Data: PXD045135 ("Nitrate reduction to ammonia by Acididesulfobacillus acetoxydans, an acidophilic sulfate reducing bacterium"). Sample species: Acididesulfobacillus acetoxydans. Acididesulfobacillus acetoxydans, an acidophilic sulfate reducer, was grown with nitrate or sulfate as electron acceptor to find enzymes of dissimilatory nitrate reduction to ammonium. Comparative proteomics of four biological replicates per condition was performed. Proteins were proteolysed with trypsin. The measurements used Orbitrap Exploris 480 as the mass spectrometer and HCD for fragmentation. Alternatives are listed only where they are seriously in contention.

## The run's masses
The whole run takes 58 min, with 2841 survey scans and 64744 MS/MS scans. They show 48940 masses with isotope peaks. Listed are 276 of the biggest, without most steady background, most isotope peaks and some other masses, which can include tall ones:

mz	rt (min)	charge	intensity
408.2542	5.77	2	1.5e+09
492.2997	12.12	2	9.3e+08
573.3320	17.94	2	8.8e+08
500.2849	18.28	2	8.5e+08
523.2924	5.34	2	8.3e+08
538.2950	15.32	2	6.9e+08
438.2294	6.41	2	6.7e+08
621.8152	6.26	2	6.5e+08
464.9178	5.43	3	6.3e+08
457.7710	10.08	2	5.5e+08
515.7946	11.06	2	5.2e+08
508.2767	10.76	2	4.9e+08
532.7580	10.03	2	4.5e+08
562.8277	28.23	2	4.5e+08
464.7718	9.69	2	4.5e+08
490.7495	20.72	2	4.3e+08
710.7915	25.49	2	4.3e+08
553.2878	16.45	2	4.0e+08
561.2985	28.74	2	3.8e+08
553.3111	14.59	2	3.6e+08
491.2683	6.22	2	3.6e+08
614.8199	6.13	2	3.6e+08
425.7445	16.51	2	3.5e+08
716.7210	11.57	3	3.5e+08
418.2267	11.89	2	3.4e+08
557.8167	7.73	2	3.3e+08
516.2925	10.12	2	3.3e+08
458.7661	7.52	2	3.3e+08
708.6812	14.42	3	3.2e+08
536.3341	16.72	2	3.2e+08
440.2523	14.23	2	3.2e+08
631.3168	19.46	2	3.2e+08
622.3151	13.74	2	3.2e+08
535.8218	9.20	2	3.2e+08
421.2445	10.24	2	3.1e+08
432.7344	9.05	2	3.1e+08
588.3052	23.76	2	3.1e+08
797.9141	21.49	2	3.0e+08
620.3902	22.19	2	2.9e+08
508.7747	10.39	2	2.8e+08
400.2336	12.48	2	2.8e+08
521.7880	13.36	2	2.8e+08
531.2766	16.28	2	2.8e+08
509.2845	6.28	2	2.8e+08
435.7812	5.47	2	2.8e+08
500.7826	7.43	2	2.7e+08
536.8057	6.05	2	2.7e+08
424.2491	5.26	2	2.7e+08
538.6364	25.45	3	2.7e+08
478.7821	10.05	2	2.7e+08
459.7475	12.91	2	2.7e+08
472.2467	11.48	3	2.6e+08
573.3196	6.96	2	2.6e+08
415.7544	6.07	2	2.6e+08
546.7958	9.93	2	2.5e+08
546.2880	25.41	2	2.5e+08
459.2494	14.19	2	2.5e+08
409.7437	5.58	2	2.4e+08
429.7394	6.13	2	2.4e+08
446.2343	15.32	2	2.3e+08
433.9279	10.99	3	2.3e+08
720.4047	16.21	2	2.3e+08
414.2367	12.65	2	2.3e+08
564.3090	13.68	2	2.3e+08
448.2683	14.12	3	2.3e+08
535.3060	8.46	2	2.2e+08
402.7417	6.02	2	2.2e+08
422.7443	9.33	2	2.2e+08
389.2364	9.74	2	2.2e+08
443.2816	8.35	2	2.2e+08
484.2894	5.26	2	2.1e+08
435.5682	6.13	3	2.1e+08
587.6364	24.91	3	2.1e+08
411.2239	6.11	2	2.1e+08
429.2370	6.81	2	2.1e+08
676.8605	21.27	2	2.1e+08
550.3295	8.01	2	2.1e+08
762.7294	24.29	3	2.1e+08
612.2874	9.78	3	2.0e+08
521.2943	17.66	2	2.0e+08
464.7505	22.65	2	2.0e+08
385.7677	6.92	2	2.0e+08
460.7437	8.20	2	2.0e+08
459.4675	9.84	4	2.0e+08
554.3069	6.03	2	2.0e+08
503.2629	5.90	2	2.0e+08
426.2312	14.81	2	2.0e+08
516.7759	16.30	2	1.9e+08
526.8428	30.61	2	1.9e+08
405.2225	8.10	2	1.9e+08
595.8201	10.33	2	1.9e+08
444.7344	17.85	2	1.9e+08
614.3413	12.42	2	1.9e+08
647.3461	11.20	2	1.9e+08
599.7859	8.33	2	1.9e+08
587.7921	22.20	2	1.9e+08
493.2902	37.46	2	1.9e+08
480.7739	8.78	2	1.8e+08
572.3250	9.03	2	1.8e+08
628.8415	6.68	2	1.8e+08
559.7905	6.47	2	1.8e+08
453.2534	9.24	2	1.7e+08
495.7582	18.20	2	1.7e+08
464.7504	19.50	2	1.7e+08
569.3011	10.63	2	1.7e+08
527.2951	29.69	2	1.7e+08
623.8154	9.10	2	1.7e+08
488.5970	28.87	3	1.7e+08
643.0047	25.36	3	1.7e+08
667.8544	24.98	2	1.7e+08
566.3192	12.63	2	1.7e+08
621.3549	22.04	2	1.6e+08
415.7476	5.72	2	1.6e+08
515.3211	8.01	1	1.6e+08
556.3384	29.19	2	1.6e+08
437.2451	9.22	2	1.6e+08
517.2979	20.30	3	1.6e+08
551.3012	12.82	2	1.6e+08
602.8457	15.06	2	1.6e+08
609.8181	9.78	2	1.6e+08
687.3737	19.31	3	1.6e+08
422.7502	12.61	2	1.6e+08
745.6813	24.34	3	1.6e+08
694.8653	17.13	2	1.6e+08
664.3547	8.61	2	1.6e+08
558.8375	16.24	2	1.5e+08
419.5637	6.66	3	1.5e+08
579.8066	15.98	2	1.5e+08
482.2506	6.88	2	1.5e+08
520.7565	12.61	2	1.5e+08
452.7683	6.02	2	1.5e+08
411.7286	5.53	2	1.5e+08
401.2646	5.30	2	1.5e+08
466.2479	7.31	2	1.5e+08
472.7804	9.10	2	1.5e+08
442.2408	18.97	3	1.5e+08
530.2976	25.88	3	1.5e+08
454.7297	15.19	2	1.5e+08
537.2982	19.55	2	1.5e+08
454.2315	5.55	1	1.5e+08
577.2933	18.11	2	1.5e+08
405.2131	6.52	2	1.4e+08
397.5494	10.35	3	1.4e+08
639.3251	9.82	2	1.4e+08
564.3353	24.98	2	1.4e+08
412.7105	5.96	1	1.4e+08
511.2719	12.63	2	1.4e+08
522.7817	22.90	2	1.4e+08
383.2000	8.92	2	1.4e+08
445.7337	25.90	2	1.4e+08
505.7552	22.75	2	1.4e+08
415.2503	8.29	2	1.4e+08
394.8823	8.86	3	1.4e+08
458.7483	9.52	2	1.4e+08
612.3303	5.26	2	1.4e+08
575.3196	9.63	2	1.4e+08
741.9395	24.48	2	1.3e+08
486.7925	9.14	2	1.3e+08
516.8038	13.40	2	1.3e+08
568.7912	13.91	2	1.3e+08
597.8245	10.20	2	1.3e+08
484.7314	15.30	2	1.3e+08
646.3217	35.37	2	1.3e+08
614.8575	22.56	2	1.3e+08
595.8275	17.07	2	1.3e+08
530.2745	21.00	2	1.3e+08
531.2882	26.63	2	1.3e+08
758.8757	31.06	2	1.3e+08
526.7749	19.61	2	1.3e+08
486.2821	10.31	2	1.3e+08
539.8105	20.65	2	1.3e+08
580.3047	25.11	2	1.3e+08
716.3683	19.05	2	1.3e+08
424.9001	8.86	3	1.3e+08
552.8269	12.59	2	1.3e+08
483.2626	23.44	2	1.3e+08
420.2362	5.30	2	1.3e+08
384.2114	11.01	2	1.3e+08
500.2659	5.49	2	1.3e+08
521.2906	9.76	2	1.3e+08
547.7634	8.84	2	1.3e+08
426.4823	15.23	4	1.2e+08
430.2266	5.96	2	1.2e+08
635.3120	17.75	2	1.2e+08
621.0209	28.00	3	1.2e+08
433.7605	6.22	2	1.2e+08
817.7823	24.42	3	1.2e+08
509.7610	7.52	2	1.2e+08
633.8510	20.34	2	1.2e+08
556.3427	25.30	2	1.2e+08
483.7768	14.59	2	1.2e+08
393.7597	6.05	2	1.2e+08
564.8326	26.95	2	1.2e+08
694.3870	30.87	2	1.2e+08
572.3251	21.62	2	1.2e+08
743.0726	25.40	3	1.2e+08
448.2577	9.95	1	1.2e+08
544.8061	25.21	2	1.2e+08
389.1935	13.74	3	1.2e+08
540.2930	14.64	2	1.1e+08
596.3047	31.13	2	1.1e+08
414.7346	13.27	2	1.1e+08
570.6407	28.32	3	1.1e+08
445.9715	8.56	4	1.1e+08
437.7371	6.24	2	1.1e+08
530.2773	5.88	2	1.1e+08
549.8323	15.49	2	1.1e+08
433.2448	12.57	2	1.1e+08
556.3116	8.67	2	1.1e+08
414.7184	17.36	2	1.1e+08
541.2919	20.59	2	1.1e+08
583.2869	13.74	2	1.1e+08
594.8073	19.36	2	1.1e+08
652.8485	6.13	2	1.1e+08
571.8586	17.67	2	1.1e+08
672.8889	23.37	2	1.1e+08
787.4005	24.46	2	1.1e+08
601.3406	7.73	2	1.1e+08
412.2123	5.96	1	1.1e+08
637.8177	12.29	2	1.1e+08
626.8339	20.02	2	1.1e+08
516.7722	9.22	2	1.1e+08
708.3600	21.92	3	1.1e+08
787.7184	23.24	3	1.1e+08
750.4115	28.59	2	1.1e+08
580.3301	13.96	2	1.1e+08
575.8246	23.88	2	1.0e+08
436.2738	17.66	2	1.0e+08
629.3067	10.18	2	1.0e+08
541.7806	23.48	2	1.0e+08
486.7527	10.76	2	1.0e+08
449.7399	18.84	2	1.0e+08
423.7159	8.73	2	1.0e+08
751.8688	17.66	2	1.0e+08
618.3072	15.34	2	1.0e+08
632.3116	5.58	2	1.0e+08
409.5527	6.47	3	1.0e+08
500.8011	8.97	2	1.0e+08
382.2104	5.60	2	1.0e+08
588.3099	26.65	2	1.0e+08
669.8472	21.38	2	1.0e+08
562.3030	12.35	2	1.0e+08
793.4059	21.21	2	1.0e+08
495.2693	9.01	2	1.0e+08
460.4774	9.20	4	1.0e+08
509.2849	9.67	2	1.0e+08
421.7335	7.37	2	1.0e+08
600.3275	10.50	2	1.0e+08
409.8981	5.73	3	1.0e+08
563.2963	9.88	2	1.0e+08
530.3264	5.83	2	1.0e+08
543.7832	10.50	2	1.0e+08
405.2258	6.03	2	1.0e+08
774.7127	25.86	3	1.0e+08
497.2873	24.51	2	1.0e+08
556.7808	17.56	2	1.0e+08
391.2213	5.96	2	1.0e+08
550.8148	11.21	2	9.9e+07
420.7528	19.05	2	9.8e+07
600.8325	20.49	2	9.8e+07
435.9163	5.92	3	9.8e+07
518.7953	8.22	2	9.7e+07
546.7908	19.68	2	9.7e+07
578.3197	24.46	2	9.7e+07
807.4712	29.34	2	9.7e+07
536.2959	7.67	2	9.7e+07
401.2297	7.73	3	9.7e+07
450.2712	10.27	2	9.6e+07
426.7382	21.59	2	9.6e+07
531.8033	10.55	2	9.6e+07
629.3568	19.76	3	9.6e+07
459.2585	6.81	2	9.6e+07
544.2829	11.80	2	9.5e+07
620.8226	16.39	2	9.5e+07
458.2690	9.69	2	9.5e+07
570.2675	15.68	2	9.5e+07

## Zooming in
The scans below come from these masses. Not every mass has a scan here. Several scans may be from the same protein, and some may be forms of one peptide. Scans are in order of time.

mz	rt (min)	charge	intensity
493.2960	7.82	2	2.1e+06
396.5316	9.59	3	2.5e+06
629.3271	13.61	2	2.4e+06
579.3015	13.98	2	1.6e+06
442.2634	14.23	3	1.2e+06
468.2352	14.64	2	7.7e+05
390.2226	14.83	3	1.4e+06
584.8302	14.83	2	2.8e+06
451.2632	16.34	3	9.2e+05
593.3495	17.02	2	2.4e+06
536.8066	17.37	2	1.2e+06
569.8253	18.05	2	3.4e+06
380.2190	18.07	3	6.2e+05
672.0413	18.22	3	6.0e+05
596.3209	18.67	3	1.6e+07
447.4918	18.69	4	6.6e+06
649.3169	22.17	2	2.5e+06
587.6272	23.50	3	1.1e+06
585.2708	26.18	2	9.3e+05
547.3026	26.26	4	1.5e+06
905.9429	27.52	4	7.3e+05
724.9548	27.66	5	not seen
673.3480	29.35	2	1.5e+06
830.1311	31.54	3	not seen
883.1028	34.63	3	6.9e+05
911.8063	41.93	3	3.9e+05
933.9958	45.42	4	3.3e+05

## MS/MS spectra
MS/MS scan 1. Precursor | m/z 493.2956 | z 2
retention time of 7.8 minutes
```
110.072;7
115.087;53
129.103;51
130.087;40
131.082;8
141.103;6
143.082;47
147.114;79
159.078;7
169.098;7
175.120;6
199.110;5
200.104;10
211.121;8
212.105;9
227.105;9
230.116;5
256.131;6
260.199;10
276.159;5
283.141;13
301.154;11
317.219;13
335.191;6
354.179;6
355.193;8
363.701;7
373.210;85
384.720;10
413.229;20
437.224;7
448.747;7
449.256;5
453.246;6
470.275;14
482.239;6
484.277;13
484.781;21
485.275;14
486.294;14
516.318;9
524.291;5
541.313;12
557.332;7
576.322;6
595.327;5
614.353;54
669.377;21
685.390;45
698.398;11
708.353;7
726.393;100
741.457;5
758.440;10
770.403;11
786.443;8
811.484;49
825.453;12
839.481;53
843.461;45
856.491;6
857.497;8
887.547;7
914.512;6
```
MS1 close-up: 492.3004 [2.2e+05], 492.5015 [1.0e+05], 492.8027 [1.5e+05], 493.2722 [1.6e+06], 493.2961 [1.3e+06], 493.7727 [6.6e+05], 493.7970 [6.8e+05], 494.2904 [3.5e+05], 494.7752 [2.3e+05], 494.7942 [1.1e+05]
Sequence: ARLEAQGLK - 0.99
Annotated peaks: 147.114 y(1); 260.199 y(2); 317.219 y(3); 516.318 y(5); 758.440 y(7); 470.275 b(4); 541.313 b(5); 669.377 b(6); 335.191 b(6)²⁺; 726.393 b(7); 363.701 b(7)²⁺; 839.481 b(8); 129.103 y(1)-H2O; 130.087 y(1)-NH3; 211.121 b(2)-NH3; 453.246 b(4)-NH3; 524.291 b(5)-NH3; 698.398 a(7); 811.484 a(8); 484.781 p-NH3²⁺

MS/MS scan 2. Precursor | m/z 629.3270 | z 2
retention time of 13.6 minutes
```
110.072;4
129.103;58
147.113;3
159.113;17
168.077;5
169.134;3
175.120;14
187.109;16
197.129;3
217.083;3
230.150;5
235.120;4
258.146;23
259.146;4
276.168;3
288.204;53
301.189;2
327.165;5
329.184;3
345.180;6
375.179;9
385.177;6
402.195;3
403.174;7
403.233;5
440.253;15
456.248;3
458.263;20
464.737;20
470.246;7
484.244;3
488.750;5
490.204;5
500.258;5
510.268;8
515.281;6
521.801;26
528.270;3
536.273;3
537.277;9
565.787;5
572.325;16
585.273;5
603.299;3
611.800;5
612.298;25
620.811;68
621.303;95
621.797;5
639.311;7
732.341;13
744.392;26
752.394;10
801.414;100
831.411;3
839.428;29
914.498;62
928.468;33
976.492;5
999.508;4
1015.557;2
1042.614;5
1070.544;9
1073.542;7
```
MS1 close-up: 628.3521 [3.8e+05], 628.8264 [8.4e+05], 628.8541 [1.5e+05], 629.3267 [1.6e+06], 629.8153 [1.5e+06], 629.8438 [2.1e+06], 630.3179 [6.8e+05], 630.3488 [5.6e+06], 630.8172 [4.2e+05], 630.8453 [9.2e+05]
Sequence: SVAAPVFDHTGR selected as M+1 - 0.99
Annotated peaks: 175.120 y(1); 470.246 y(4); 585.273 y(5); 732.341 y(6); 831.411 y(7); 928.468 y(8); 464.737 y(8)²⁺; 999.508 y(9); 500.258 y(9)²⁺; 1070.544 y(10); 187.109 b(2); 258.146 b(3); 329.184 b(4); 159.113 a(2); 230.150 a(3); 301.189 a(4); 110.072 Imm-H

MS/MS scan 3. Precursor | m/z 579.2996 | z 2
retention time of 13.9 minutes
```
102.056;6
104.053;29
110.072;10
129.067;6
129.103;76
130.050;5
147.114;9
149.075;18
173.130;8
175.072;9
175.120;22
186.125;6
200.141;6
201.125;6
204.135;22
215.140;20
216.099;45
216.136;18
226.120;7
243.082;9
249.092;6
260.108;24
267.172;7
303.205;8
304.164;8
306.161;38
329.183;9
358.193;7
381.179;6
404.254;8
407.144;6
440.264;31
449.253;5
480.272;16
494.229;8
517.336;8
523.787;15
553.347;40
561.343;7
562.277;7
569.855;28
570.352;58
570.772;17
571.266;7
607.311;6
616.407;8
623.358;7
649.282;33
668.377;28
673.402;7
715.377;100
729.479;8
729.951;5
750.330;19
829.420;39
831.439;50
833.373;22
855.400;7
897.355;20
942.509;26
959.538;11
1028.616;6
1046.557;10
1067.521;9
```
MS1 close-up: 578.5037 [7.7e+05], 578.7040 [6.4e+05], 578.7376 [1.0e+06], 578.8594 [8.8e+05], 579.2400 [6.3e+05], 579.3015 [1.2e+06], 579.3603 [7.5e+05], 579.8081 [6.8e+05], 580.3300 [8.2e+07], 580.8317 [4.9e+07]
Sequence: TNLNPNSLER - 0.99
Annotated peaks: 175.120 y(1); 304.164 y(2); 715.377 y(6); 358.193 y(6)²⁺; 829.420 y(7); 942.509 y(8); 216.099 b(2); 329.183 b(3); 102.056 Imm-E
Probable second peptide in the scan: QGNKLVLTVGK, charge 2, m/z 578.86; its peaks: 147.114 y(1); 204.135 y(2); 303.205 y(3); 404.254 y(4); 517.336 y(5); 616.407 y(6)

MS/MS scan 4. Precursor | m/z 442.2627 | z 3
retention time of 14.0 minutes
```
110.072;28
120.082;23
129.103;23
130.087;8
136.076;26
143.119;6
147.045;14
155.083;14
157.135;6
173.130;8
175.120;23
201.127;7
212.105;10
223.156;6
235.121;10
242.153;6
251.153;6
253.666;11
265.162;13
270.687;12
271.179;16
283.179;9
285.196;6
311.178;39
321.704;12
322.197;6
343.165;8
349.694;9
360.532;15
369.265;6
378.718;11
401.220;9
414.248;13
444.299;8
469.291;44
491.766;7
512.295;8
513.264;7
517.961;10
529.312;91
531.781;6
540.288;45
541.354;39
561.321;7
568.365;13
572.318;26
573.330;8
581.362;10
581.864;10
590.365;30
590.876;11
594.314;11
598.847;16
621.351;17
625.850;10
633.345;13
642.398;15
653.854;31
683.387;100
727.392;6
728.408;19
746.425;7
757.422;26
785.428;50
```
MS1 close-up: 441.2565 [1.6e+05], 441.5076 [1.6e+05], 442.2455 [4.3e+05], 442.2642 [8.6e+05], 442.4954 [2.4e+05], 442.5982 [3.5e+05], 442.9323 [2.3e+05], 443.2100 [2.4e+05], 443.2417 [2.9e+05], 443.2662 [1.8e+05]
Sequence: RIVHDYPGLVR - 0.90
Annotated peaks: 175.120 y(1); 444.299 y(4); 541.354 y(5); 271.179 y(5)²⁺; 369.265 b(3); 253.666 b(4)²⁺; 621.351 b(5); 311.178 b(5)²⁺; 401.220 y(7)-H2O²⁺; 110.072 Imm-H; 136.076 Imm-Y

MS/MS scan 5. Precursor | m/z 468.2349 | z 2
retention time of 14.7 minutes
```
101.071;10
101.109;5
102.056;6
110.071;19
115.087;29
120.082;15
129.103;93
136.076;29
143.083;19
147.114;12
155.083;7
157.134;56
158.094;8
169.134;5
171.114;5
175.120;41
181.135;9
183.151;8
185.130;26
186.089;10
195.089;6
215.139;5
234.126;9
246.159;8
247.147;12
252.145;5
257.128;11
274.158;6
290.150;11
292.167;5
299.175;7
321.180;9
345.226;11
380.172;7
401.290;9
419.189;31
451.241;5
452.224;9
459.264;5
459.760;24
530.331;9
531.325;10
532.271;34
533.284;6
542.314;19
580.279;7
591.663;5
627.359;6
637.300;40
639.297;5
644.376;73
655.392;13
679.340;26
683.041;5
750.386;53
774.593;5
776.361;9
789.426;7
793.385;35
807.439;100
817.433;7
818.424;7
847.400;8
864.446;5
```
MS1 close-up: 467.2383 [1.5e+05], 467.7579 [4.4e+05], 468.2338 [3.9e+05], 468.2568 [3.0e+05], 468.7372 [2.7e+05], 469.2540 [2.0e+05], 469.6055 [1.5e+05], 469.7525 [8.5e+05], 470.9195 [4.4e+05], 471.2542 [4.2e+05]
Sequence: AANFIEDR - 0.99
Annotated peaks: 175.120 y(1); 290.150 y(2); 419.189 y(3); 532.271 y(4); 679.340 y(5); 793.385 y(6); 143.083 b(2); 257.128 b(3); 158.094 y(1)-NH3; 776.361 y(6)-NH3; 847.400 y(7)-NH3; 115.087 a(2); 102.056 Imm-E; 120.082 Imm-F

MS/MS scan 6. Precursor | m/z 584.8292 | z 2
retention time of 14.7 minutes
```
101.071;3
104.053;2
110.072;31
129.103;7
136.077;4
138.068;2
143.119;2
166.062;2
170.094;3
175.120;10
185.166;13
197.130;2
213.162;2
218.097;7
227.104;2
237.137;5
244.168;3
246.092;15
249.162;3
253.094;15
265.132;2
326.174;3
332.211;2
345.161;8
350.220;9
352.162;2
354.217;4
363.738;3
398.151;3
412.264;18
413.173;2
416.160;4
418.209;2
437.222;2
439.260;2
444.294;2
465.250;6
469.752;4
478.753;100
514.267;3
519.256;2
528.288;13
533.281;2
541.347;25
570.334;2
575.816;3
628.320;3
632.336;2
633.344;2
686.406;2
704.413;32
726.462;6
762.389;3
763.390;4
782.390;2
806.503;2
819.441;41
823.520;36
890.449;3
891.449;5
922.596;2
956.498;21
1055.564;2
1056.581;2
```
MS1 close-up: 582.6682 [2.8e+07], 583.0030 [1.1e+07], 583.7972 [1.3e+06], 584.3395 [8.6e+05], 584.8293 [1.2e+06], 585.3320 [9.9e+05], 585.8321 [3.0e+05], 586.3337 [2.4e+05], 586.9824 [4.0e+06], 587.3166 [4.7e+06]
Against scan 4, this peptide measures about 156.12 Da lighter. Recurring here: that scan's y(1), y(4) and y(5).
Sequence: IVHDYPGLVR - 0.99
Annotated peaks: 175.120 y(1); 444.294 y(4); 541.347 y(5); 704.413 y(6); 819.441 y(7); 956.498 y(8); 478.753 y(8)²⁺; 1055.564 y(9); 528.288 y(9)²⁺; 213.162 b(2); 350.220 b(3); 465.250 b(4); 782.390 b(7); 469.752 y(8)-H2O²⁺; 332.211 b(3)-H2O; 185.166 a(2); 237.137 int. VH; 253.094 int. HD; 352.162 int. VHD; 416.160 int. HDY; 110.072 Imm-H; 136.077 Imm-Y

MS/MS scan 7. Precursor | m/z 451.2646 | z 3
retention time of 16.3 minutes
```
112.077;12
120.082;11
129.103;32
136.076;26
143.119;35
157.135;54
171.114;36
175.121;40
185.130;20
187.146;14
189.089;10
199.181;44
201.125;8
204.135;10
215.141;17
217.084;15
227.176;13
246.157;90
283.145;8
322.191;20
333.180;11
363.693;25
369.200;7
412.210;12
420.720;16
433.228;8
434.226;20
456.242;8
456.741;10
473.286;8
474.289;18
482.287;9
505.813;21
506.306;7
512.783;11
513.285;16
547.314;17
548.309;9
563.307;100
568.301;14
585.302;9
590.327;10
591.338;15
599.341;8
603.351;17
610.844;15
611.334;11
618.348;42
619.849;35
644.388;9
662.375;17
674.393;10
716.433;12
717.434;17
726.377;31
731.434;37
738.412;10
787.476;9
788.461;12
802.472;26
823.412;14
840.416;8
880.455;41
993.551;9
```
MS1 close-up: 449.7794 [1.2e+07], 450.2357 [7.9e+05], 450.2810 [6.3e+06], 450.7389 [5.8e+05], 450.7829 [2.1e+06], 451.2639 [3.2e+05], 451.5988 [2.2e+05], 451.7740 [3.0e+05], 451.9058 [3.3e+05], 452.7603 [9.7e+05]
Sequence: ILTLAPERPDAR - 0.99
Annotated peaks: 175.121 y(1); 246.157 y(2); 420.720 y(7)²⁺; 456.242 y(8)²⁺; 512.783 y(9)²⁺; 563.307 y(10)²⁺; 619.849 y(11)²⁺; 227.176 b(2); 823.412 y(7)-NH3; 412.210 y(7)-NH3²⁺; 610.844 y(11)-H2O²⁺; 611.334 y(11)-NH3²⁺; 199.181 a(2)
Probable second peptide in the scan: ALSELNPM(ox)LGHR, charge 3, m/z 451.91; its peaks: 185.130 b(2); 369.200 y(3); 482.287 y(4); 726.377 y(6); 840.416 y(7)

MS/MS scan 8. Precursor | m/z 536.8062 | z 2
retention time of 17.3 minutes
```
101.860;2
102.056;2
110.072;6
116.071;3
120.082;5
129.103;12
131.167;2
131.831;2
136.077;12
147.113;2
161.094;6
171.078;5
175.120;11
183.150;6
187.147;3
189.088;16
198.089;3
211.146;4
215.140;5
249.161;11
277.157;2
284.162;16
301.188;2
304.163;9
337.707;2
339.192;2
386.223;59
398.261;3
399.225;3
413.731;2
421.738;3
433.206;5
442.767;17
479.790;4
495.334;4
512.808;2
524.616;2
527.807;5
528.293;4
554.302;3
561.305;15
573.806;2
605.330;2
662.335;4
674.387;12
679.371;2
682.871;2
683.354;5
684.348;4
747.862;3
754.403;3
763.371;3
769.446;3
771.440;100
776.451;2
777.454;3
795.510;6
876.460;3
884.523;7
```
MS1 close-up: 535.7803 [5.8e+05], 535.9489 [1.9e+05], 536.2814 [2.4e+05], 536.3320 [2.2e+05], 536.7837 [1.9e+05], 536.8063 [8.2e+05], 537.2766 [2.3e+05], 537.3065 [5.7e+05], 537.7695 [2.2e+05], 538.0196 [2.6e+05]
Sequence: STLPIKEER - 0.99
Annotated peaks: 175.120 y(1); 304.163 y(2); 433.206 y(3); 561.305 y(4); 674.387 y(5); 771.440 y(6); 386.223 y(6)²⁺; 884.523 y(7); 442.767 y(7)²⁺; 189.088 b(2); 399.225 b(4); 769.446 b(7); 171.078 b(2)-H2O; 284.162 b(3)-H2O; 161.094 a(2); 527.807 p-H2O²⁺; 528.293 p-NH3²⁺; 183.150 int. LP-CO; 211.146 int. LP; 215.140 int. TL; 102.056 Imm-E

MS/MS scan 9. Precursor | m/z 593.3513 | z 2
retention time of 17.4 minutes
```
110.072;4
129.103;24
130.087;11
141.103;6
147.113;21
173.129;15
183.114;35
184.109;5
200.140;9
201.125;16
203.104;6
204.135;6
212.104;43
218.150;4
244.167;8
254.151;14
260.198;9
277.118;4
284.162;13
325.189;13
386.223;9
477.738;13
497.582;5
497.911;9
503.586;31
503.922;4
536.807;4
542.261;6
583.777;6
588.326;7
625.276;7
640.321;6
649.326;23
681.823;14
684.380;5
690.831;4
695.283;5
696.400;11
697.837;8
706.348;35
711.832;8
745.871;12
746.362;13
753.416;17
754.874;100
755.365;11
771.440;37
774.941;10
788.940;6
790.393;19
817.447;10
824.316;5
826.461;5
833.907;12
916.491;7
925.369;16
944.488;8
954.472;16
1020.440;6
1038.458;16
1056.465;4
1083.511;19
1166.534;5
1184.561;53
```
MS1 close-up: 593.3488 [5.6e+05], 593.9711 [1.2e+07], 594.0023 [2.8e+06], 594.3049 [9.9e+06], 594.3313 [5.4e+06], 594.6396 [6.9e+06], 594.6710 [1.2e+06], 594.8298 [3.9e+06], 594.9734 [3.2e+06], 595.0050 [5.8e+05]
Sequence: LSTLPIKEER - 0.35 or KPWRQKGTGK - 0.05 or other - 0.60
More than one sequence is compatible with the scan.
Annotated peaks, assuming the first: 771.440 y(6); 386.223 y(6)²⁺; 536.807 y(9)²⁺; 201.125 b(2); 753.416 y(6)-H2O; 183.114 b(2)-H2O; 284.162 b(3)-H2O; 173.129 a(2)

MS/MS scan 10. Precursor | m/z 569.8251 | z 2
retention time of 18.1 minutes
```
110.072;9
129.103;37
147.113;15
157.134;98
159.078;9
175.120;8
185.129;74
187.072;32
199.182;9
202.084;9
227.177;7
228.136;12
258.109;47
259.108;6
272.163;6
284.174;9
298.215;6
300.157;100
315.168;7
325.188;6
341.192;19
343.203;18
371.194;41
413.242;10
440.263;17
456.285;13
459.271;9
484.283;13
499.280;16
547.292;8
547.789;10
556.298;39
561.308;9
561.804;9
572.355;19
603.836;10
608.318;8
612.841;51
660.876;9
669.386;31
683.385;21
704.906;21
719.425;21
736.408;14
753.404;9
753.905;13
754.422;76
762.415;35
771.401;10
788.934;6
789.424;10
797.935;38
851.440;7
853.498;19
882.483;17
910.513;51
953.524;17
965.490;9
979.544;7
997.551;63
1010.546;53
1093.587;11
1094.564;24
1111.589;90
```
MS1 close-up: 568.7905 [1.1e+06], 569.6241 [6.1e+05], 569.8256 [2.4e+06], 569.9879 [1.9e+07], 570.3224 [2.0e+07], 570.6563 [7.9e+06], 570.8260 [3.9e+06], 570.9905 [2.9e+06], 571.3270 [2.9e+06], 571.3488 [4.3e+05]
Sequence: KGAYFINVAR - 0.90
Annotated peaks: 175.120 y(1); 459.271 y(4); 572.355 y(5); 719.425 y(6); 882.483 y(7); 953.524 y(8); 1010.546 y(9); 561.308 p-NH3²⁺
Probable second peptide in the scan: IADALLNSGVADKVGHK, charge 3, m/z 569.99; its peaks: 147.113 y(1); 185.129 b(2); 284.174 y(2); 300.157 b(3); 371.194 b(4); 440.263 y(4); 484.283 b(5); 683.385 y(6); 754.422 y(7); 853.498 y(8); 910.513 y(9); 997.551 y(10); 1111.589 y(11)

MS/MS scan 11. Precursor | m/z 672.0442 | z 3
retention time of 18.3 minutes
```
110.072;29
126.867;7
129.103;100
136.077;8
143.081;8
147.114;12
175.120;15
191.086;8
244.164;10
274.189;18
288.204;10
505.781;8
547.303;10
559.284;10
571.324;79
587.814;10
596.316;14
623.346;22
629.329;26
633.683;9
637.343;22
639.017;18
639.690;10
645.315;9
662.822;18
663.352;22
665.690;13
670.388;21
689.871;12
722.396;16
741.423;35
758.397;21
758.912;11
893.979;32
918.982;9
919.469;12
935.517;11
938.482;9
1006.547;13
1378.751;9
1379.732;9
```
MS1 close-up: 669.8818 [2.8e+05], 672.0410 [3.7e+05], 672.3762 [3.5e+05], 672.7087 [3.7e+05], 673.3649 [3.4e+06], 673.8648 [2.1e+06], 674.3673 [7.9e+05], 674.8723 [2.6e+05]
Sequence: VKGTLHWVSAGHAVPAEVR - 0.98
Annotated peaks: 175.120 y(1); 274.189 y(2); 571.324 y(5); 670.388 y(6); 741.423 y(7); 935.517 y(9); 1006.547 y(10); 689.871 y(13)²⁺; 758.397 y(14)²⁺; 893.979 y(17)²⁺; 596.316 y(17)³⁺; 639.017 y(18)³⁺; 637.343 b(12)²⁺; 722.396 b(14)²⁺; 587.814 y(12)-H2O²⁺; 110.072 Imm-H

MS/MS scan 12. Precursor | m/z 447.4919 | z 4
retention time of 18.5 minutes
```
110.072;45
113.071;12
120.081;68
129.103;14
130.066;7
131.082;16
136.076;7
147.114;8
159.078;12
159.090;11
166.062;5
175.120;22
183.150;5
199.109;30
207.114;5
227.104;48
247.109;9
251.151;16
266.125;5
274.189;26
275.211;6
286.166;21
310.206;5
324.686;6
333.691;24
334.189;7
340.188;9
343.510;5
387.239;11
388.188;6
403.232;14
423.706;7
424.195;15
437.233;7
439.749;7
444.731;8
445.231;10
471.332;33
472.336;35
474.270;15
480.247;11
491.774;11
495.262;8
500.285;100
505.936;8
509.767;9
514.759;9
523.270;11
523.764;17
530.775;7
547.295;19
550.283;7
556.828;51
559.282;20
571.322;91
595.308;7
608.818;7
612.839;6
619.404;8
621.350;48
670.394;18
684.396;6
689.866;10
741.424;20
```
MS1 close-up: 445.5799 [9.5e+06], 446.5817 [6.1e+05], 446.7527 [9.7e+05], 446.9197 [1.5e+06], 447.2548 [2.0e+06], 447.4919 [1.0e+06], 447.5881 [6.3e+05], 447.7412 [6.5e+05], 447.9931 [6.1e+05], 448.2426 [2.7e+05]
Against scan 11, the neutral mass is about 227.17 Da lighter. Shared peaks include that scan's y(1), y(2), y(5), y(6), y(7) and y(13)²⁺. Moved by the same mass, divided by the ion's charge: that scan's b(12)²⁺ to 523.764 (b(10)²⁺ here), b(14)²⁺ to 608.818 (b(12)²⁺ here).
Sequence: GTLHWVSAGHAVPAEVR - 0.99
Annotated peaks: 175.120 y(1); 274.189 y(2); 403.232 y(3); 474.270 y(4); 571.322 y(5); 286.166 y(5)²⁺; 670.394 y(6); 741.424 y(7); 439.749 y(8)²⁺; 547.295 y(11)²⁺; 689.866 y(13)²⁺; 505.936 y(14)³⁺; 159.078 b(2); 595.308 b(5); 523.764 b(10)²⁺; 559.282 b(11)²⁺; 608.818 b(12)²⁺; 495.262 y(10)-NH3²⁺; 514.759 b(10)-H2O²⁺; 550.283 b(11)-H2O²⁺; 131.082 a(2); 266.125 int. AGH; 437.233 int. LHW; 110.072 Imm-H; 159.090 Imm-W

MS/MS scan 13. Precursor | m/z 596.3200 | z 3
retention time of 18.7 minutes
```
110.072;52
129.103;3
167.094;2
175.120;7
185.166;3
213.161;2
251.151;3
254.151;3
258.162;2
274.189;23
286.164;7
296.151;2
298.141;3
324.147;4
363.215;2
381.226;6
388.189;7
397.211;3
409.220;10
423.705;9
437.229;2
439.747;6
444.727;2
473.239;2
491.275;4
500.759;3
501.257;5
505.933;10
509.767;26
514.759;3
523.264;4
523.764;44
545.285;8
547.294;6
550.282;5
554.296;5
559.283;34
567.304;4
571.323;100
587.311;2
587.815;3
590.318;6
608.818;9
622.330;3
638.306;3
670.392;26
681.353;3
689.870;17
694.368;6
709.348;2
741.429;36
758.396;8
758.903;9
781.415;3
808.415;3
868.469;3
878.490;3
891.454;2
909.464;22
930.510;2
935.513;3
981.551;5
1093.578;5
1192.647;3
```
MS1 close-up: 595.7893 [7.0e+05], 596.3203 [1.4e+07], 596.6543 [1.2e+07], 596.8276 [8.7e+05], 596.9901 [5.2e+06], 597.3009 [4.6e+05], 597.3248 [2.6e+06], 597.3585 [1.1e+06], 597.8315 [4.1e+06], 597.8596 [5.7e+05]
The same neutral mass as scan 12, in a different charge state and at about the same time. Recurring here: that scan's y(5), y(5)²⁺, y(6), y(7), y(8)²⁺, y(11)²⁺, y(13)²⁺ and y(14)³⁺.
Sequence: GTLHWVSAGHAVPAEVR - 0.99
Annotated peaks: 175.120 y(1); 274.189 y(2); 571.323 y(5); 286.164 y(5)²⁺; 670.392 y(6); 741.429 y(7); 878.490 y(8); 439.747 y(8)²⁺; 935.513 y(9); 1093.578 y(11); 547.294 y(11)²⁺; 1192.647 y(12); 689.870 y(13)²⁺; 758.396 y(14)²⁺; 505.933 y(14)³⁺; 409.220 b(4); 694.368 b(6); 909.464 b(9); 523.764 b(10)²⁺; 559.283 b(11)²⁺; 608.818 b(12)²⁺; 554.296 y(5)-NH3; 681.353 y(13)-NH3²⁺; 254.151 b(3)-H2O; 891.454 b(9)-H2O; 514.759 b(10)-H2O²⁺; 550.282 b(11)-H2O²⁺; 381.226 a(4); 590.318 p-H2O³⁺; 251.151 int. LH; 296.151 int. HW-CO; 298.141 int. PAE; 324.147 int. HW; 397.211 int. VPAE; 437.229 int. LHW; 110.072 Imm-H; 758.903 y(14)²⁺ isotope

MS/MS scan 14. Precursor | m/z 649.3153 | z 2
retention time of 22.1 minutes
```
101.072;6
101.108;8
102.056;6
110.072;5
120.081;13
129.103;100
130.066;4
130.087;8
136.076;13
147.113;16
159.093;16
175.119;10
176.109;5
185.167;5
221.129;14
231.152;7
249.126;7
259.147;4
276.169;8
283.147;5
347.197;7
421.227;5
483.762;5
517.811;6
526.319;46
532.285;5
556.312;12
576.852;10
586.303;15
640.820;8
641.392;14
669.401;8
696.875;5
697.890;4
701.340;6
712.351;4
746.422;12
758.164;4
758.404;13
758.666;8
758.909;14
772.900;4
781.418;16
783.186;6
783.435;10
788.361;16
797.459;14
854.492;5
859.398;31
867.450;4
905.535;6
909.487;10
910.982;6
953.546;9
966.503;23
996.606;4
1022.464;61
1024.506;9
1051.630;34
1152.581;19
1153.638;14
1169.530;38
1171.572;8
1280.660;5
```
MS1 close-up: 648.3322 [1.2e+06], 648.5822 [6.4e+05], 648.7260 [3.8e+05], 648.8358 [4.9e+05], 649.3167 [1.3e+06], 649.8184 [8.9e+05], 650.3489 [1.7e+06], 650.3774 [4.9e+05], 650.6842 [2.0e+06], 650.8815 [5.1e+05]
Sequence: KFYASDYFTR - 0.99
Annotated peaks: 175.119 y(1); 586.303 y(4); 788.361 y(6); 859.398 y(7); 1169.530 y(9); 276.169 b(2); 1022.464 b(8); 259.147 b(2)-NH3; 421.227 b(3)-H2O; 101.108 a(1); 120.081 Imm-F; 136.076 Imm-Y

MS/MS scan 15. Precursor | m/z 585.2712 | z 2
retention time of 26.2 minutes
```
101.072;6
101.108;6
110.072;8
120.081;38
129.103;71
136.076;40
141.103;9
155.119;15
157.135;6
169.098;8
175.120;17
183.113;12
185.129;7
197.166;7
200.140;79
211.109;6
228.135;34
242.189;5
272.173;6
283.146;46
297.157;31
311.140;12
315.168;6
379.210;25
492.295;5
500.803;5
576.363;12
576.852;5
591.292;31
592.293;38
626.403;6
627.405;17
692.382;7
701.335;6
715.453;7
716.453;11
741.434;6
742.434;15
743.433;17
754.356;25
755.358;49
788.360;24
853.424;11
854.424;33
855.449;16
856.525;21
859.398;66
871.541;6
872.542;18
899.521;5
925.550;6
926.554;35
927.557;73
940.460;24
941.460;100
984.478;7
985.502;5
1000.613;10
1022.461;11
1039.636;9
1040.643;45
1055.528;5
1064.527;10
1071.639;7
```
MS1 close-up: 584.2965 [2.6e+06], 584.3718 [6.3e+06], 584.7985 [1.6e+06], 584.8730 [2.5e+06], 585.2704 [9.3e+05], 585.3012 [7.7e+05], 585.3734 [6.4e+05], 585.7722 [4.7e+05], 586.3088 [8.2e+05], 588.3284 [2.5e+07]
Compared with scan 14, the neutral mass is about 128.09 Da lighter. Recurring here: scan 14's y(1), y(6) and y(7).
Sequence: FYASDYFTR - 0.99
Annotated peaks: 175.120 y(1); 701.335 y(5); 788.360 y(6); 859.398 y(7); 1022.461 y(8); 311.140 b(2); 283.146 a(2); 120.081 Imm-F; 136.076 Imm-Y
Probable second peptide in the scan: NLSVYPDFGR, charge 2, m/z 584.30; its peaks: 228.135 b(2); 315.168 b(3); 379.210 y(3); 591.292 y(5); 754.356 y(6); 853.424 y(7); 940.460 y(8)

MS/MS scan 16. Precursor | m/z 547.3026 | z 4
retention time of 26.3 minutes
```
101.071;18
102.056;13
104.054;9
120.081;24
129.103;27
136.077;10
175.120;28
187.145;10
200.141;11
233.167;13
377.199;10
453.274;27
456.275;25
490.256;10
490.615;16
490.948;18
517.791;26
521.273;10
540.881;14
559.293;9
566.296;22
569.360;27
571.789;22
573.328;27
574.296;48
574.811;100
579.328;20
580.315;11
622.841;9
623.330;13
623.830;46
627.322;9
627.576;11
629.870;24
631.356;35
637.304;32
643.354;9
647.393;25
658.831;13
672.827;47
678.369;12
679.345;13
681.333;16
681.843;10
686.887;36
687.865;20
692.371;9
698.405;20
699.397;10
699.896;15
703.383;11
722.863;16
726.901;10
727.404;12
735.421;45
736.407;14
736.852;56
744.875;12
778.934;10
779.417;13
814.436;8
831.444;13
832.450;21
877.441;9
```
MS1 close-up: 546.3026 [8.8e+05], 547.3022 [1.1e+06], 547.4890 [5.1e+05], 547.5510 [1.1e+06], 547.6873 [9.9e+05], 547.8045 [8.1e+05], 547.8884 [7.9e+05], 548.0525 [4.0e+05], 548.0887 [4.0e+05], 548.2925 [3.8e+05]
Sequence: AKIDMASPNLNLRDPVLYR - 0.99
Annotated peaks: 175.120 y(1); 647.393 y(5); 573.328 y(9)²⁺; 629.870 y(10)²⁺; 686.887 y(11)²⁺; 735.421 y(12)²⁺; 490.615 y(12)³⁺; 778.934 y(13)²⁺; 200.141 b(2); 559.293 b(5); 521.273 b(10)²⁺; 678.369 y(11)-NH3²⁺; 726.901 y(12)-NH3²⁺; 104.054 Imm-M; 136.077 Imm-Y; 490.948 y(12)³⁺ isotope; 727.404 y(12)-NH3²⁺ isotope
Probable second peptide in the scan: RWLLENQVNRPAFNAMAR, charge 4, m/z 547.29; its peaks: 377.199 y(3); 456.275 b(3); 569.360 b(4); 698.405 b(5); 877.441 y(8)

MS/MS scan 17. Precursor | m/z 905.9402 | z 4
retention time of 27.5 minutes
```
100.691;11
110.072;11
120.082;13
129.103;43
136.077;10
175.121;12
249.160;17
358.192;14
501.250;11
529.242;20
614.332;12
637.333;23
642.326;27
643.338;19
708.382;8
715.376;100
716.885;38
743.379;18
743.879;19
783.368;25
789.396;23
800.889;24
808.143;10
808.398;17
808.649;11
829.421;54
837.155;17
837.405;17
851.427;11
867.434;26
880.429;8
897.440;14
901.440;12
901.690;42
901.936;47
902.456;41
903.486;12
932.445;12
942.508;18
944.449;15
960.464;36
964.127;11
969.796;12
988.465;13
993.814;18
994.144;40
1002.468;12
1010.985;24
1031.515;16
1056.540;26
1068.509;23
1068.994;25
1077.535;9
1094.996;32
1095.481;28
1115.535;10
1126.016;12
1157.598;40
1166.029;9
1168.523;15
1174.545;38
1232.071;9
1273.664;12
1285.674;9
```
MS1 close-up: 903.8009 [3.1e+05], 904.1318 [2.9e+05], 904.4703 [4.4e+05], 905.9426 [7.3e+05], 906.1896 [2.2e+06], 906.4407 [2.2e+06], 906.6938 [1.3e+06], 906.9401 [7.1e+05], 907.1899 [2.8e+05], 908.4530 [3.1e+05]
Compared with scan 3, the neutral mass is about 2463.15 Da heavier. Recurring here: scan 3's y(1), y(6), y(6)²⁺, y(7) and y(8).
Sequence: LYDHLFLKENPDDTGEGEDFKTNLNPNSLER - 0.99
Annotated peaks: 175.121 y(1); 715.376 y(6); 358.192 y(6)²⁺; 829.421 y(7); 942.508 y(8); 1056.540 y(9); 1157.598 y(10); 1285.674 y(11); 716.885 y(12)²⁺; 867.434 y(15)²⁺; 960.464 y(17)²⁺; 1010.985 y(18)²⁺; 1068.509 y(19)²⁺; 1126.016 y(20)²⁺; 1174.545 y(21)²⁺; 783.368 y(21)³⁺; 993.814 y(26)³⁺; 1031.515 y(27)³⁺; 808.143 y(28)⁴⁺; 1115.535 y(29)³⁺; 529.242 b(4); 642.326 b(5); 789.396 b(6); 1273.664 b(10); 637.333 b(10)²⁺; 743.379 b(12)²⁺; 800.889 b(13)²⁺; 851.427 b(14)²⁺; 944.449 b(16)²⁺; 1094.996 b(19)²⁺; 1168.523 b(20)²⁺; 708.382 y(12)-NH3²⁺; 1002.468 y(18)-NH3²⁺; 1166.029 y(21)-NH3²⁺; 249.160 a(2); 501.250 a(4); 614.332 a(5); 901.440 p-H2O⁴⁺; 901.690 p-NH3⁴⁺; 110.072 Imm-H; 120.082 Imm-F; 136.077 Imm-Y; 743.879 b(12)²⁺ isotope; 808.398 y(28)⁴⁺ isotope; 808.649 y(28)⁴⁺ 2nd isotope; 901.936 p-NH3⁴⁺ isotope; 994.144 y(26)³⁺ isotope

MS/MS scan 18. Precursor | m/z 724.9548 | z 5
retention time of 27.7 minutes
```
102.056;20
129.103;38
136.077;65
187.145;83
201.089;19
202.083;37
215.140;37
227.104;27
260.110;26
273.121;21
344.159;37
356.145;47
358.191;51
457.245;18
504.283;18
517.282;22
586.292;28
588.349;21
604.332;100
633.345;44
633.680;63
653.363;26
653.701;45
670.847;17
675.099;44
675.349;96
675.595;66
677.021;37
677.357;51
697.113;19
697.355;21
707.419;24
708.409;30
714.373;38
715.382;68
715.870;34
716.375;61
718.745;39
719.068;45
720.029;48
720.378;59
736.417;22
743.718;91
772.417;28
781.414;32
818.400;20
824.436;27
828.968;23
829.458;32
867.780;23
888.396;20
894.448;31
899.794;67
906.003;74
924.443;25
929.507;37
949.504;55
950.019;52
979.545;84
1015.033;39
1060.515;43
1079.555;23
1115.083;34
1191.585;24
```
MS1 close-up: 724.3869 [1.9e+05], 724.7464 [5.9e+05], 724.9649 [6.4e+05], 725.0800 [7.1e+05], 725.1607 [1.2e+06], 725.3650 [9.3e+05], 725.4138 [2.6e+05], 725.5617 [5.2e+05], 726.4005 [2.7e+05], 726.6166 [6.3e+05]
Sequence: LYDHLFLKENPDDTGEGEDFKTNLNPNSLER - 0.60 or other - 0.40
Annotated peaks: 504.283 y(4); 715.382 y(6); 358.191 y(6)²⁺; 697.355 y(6)-H2O; 677.357 b(11)-NH3²⁺; 102.056 Imm-E; 136.077 Imm-Y

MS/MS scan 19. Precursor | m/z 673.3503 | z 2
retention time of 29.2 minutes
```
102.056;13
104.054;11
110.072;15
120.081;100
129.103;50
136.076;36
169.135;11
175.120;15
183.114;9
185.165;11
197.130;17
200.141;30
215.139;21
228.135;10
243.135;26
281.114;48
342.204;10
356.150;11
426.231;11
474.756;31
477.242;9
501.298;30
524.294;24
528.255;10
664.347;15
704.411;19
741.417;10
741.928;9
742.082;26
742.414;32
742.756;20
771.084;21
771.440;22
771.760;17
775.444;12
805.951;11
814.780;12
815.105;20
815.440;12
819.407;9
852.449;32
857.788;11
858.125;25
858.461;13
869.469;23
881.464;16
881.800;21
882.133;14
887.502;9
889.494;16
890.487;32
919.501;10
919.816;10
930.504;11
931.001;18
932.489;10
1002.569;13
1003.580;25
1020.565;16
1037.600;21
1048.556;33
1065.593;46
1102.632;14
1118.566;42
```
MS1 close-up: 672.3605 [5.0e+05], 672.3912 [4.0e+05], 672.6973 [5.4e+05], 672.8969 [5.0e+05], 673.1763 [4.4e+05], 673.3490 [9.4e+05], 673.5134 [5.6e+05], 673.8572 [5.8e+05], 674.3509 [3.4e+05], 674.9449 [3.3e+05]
Sequence: QVWLRGEPVFD - 0.99
Annotated peaks: 281.114 y(2); 477.242 y(4); 819.407 y(7); 932.489 y(8); 1118.566 y(9); 228.135 b(2); 342.204 b(5)²⁺; 869.469 b(7); 1065.593 b(9); 852.449 b(7)-NH3; 426.231 b(7)-H2O²⁺; 474.756 b(8)-H2O²⁺; 1048.556 b(9)-NH3; 524.294 b(9)-H2O²⁺; 200.141 a(2); 1037.600 a(9); 664.347 p-H2O²⁺; 102.056 Imm-E; 120.081 Imm-F

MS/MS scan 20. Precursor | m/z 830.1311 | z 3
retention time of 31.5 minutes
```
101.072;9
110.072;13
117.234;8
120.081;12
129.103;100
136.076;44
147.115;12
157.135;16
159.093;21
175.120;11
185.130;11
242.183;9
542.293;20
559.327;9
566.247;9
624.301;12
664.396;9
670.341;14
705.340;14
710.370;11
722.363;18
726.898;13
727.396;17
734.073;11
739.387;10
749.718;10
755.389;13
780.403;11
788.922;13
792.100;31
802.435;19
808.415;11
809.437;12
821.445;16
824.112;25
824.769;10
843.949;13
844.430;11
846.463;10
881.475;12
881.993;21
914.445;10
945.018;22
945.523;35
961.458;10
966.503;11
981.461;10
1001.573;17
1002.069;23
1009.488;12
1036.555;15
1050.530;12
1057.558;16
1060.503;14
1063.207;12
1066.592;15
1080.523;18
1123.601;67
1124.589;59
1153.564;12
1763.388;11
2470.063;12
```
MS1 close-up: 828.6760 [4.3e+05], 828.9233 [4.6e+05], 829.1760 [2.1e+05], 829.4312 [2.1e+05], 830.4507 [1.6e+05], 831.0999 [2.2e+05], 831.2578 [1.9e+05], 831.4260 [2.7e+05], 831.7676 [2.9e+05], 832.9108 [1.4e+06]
Sequence: unidentified

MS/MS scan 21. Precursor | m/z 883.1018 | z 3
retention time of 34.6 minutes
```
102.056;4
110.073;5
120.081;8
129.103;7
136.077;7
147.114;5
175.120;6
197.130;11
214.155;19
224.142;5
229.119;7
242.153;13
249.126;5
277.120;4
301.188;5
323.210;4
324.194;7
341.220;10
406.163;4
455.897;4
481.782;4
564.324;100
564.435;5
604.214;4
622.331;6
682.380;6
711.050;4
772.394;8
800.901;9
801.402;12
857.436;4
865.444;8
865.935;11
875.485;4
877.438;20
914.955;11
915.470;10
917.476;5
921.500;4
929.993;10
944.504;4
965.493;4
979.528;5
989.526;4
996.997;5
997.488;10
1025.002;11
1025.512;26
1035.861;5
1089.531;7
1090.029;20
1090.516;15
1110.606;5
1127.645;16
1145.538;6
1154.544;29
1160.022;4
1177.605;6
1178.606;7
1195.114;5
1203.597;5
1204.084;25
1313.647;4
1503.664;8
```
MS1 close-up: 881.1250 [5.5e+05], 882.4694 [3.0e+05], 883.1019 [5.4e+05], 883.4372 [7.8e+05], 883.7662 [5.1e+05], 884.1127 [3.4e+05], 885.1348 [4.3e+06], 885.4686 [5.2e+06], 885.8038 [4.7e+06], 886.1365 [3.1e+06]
Sequence: QLVEEGYVEGWDDPRMPTLSGLR - 0.90
Annotated peaks: 175.120 y(1); 1127.645 y(10); 564.324 y(10)²⁺; 772.394 y(13)²⁺; 800.901 y(14)²⁺; 914.955 y(16)²⁺; 1025.002 y(18)²⁺; 1089.531 y(19)²⁺; 1203.597 y(21)²⁺; 242.153 b(2); 341.220 b(3); 1110.606 y(10)-NH3; 1145.538 y(20)-NH3²⁺; 224.142 b(2)-H2O; 323.210 b(3)-H2O; 324.194 b(3)-NH3; 1503.664 b(13)-NH3; 214.155 a(2); 877.438 p-NH3³⁺; 229.119 int. VE; 102.056 Imm-E; 136.077 Imm-Y; 801.402 y(14)²⁺ isotope

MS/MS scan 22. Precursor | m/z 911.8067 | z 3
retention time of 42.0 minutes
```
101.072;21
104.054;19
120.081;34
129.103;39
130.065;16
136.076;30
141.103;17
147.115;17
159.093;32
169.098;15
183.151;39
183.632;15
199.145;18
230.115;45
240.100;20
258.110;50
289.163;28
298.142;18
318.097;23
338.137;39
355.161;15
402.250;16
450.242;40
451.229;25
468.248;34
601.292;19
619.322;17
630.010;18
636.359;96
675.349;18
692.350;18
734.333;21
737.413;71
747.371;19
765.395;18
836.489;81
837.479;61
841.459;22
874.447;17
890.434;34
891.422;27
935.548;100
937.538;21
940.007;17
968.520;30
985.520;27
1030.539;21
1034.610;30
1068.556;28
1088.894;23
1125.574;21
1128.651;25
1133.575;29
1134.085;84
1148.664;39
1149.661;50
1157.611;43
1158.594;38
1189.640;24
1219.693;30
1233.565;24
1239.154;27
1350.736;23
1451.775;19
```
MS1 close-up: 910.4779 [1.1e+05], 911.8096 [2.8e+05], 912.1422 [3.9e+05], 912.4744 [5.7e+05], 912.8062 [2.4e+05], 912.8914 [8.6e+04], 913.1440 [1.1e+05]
Sequence: QEPLPAESPFWTMANVVVTPHIGGR - 0.99
Annotated peaks: 289.163 y(3); 402.250 y(4); 636.359 y(6); 737.413 y(7); 836.489 y(8); 935.548 y(9); 1034.610 y(10); 1148.664 y(11); 1219.693 y(12); 1350.736 y(13); 1451.775 y(14); 1133.575 y(21)²⁺; 258.110 b(2); 355.161 b(3); 468.248 b(4); 765.395 b(7); 619.322 y(6)-NH3; 240.100 b(2)-H2O; 338.137 b(3)-NH3; 450.242 b(4)-H2O; 451.229 b(4)-NH3; 747.371 b(7)-H2O; 101.072 a(1); 230.115 a(2); 141.103 int. PA-CO; 169.098 int. PA; 199.145 int. VV; 298.142 int. PAE; 734.333 int. PFWTMA; 104.054 Imm-M; 120.081 Imm-F; 159.093 Imm-W; 1149.661 y(11) isotope

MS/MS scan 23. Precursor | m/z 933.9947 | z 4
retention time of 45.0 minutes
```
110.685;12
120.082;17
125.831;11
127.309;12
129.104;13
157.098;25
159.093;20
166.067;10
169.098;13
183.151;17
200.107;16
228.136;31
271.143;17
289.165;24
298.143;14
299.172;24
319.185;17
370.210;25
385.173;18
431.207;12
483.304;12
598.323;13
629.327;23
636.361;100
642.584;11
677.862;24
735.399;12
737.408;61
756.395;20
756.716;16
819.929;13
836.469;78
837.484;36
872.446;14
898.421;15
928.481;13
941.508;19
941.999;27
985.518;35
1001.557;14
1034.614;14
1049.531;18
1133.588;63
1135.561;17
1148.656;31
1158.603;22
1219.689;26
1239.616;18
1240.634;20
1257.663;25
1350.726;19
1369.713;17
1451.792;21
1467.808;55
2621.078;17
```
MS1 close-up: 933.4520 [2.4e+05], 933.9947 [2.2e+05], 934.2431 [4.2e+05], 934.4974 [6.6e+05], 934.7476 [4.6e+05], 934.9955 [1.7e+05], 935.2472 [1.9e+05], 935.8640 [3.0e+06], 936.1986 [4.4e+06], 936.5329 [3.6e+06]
Compared with scan 22, this peptide measures about 999.55 Da heavier. Recurring here: that scan's y(6), y(7), y(10), y(11), y(12), y(13), y(14) and y(21)²⁺. Moved by the same mass: that scan's b(2) to 1257.663 (b(12) here), b(4) to 1467.808 (b(14) here).
Sequence: VGAAALDVFRQEPLPAESPFWTMANVVVTPHIGGR - 0.99
Annotated peaks: 289.165 y(3); 636.361 y(6); 737.408 y(7); 836.469 y(8); 1034.614 y(10); 1148.656 y(11); 1219.689 y(12); 1350.726 y(13); 1451.792 y(14); 941.508 y(17)²⁺; 1049.531 y(19)²⁺; 1133.588 y(21)²⁺; 157.098 b(2); 228.136 b(3); 299.172 b(4); 370.210 b(5); 598.323 b(7); 1257.663 b(12); 629.327 b(12)²⁺; 677.862 b(13)²⁺; 1467.808 b(14); 1240.634 b(12)-NH3; 129.104 a(2); 169.098 int. PA; 271.143 int. GAAA; 298.143 int. PAE; 385.173 int. PAES; 431.207 int. PFW; 120.082 Imm-F; 159.093 Imm-W

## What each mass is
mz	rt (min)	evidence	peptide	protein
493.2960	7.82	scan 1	ARLEAQGLK	Aspartate racemase (A0A8S0X0N5)
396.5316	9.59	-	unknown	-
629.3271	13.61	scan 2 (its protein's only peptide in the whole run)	SVAAPVFDHTGR selected as M+1	Glycerol operon regulatory protein (A0A8S0XBC8) (rests on one peptide)
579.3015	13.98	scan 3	TNLNPNSLER	glnS
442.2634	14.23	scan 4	RIVHDYPGLVR	N-acetylglucosamine-6-phosphate deacetylase (A0A8S0W901)
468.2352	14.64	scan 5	AANFIEDR	glnS
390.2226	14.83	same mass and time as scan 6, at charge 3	IVHDYPGLVR	N-acetylglucosamine-6-phosphate deacetylase (A0A8S0W901)
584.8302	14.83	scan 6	IVHDYPGLVR	N-acetylglucosamine-6-phosphate deacetylase (A0A8S0W901)
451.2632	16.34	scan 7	ILTLAPERPDAR	N-acetylglucosamine-6-phosphate deacetylase (A0A8S0W901)
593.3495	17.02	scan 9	LSTLPIKEER (only a guess)	D-isomer specific 2-hydroxyacid dehydrogenase, NAD-binding domain conserved site (A0A8S0W476), if the peptide is right
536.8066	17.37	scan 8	STLPIKEER	D-isomer specific 2-hydroxyacid dehydrogenase, NAD-binding domain conserved site (A0A8S0W476)
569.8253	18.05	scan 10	KGAYFINVAR	D-isomer specific 2-hydroxyacid dehydrogenase, NAD-binding domain conserved site (A0A8S0W476)
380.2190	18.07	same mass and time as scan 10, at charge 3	KGAYFINVAR	D-isomer specific 2-hydroxyacid dehydrogenase, NAD-binding domain conserved site (A0A8S0W476)
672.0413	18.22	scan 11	VKGTLHWVSAGHAVPAEVR	glnS
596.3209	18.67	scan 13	GTLHWVSAGHAVPAEVR	glnS
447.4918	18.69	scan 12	GTLHWVSAGHAVPAEVR	glnS
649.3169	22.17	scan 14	KFYASDYFTR	glnS
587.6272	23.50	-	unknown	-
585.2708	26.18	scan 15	FYASDYFTR	glnS
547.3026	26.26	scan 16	AKIDMASPNLNLRDPVLYR	glnS
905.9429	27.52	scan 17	LYDHLFLKENPDDTGEGEDFKTNLNPNSLER	glnS
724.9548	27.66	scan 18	LYDHLFLKENPDDTGEGEDFKTNLNPNSLER (uncertain)	glnS, if the peptide is right
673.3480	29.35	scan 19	QVWLRGEPVFD	N-acetylglucosamine-6-phosphate deacetylase (A0A8S0W901)
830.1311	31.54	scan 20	unknown	-
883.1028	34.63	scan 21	QLVEEGYVEGWDDPRMPTLSGLR	glnS
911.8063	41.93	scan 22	QEPLPAESPFWTMANVVVTPHIGGR	D-isomer specific 2-hydroxyacid dehydrogenase, NAD-binding domain conserved site (A0A8S0W476)
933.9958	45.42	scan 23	VGAAALDVFRQEPLPAESPFWTMANVVVTPHIGGR	D-isomer specific 2-hydroxyacid dehydrogenase, NAD-binding domain conserved site (A0A8S0W476)

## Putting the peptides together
- Scans 3, 5, 11, 12, 13, 14, 15, 16, 17 and 21: 9 peptides of Glutamine--tRNA ligase (glnS, A0A8S0VX68). These scans cover residues 16-23, 106-115, 184-202, 285-307 and 464-513 of its 573 residues. Scan 18 may belong here too.
- Scans 4, 6, 7 and 19: 4 peptides of N-acetylglucosamine-6-phosphate deacetylase (DEACI_2009, A0A8S0W901). These scans cover residues 180-202 and 395-405 of its 405 residues.
- Scans 8, 10, 22 and 23: 4 peptides of D-isomer specific 2-hydroxyacid dehydrogenase, NAD-binding domain conserved site (DEACI_1960, A0A8S0W476). These scans cover residues 5-13, 216-225 and 243-277 of its 312 residues. Scan 9 may belong here too.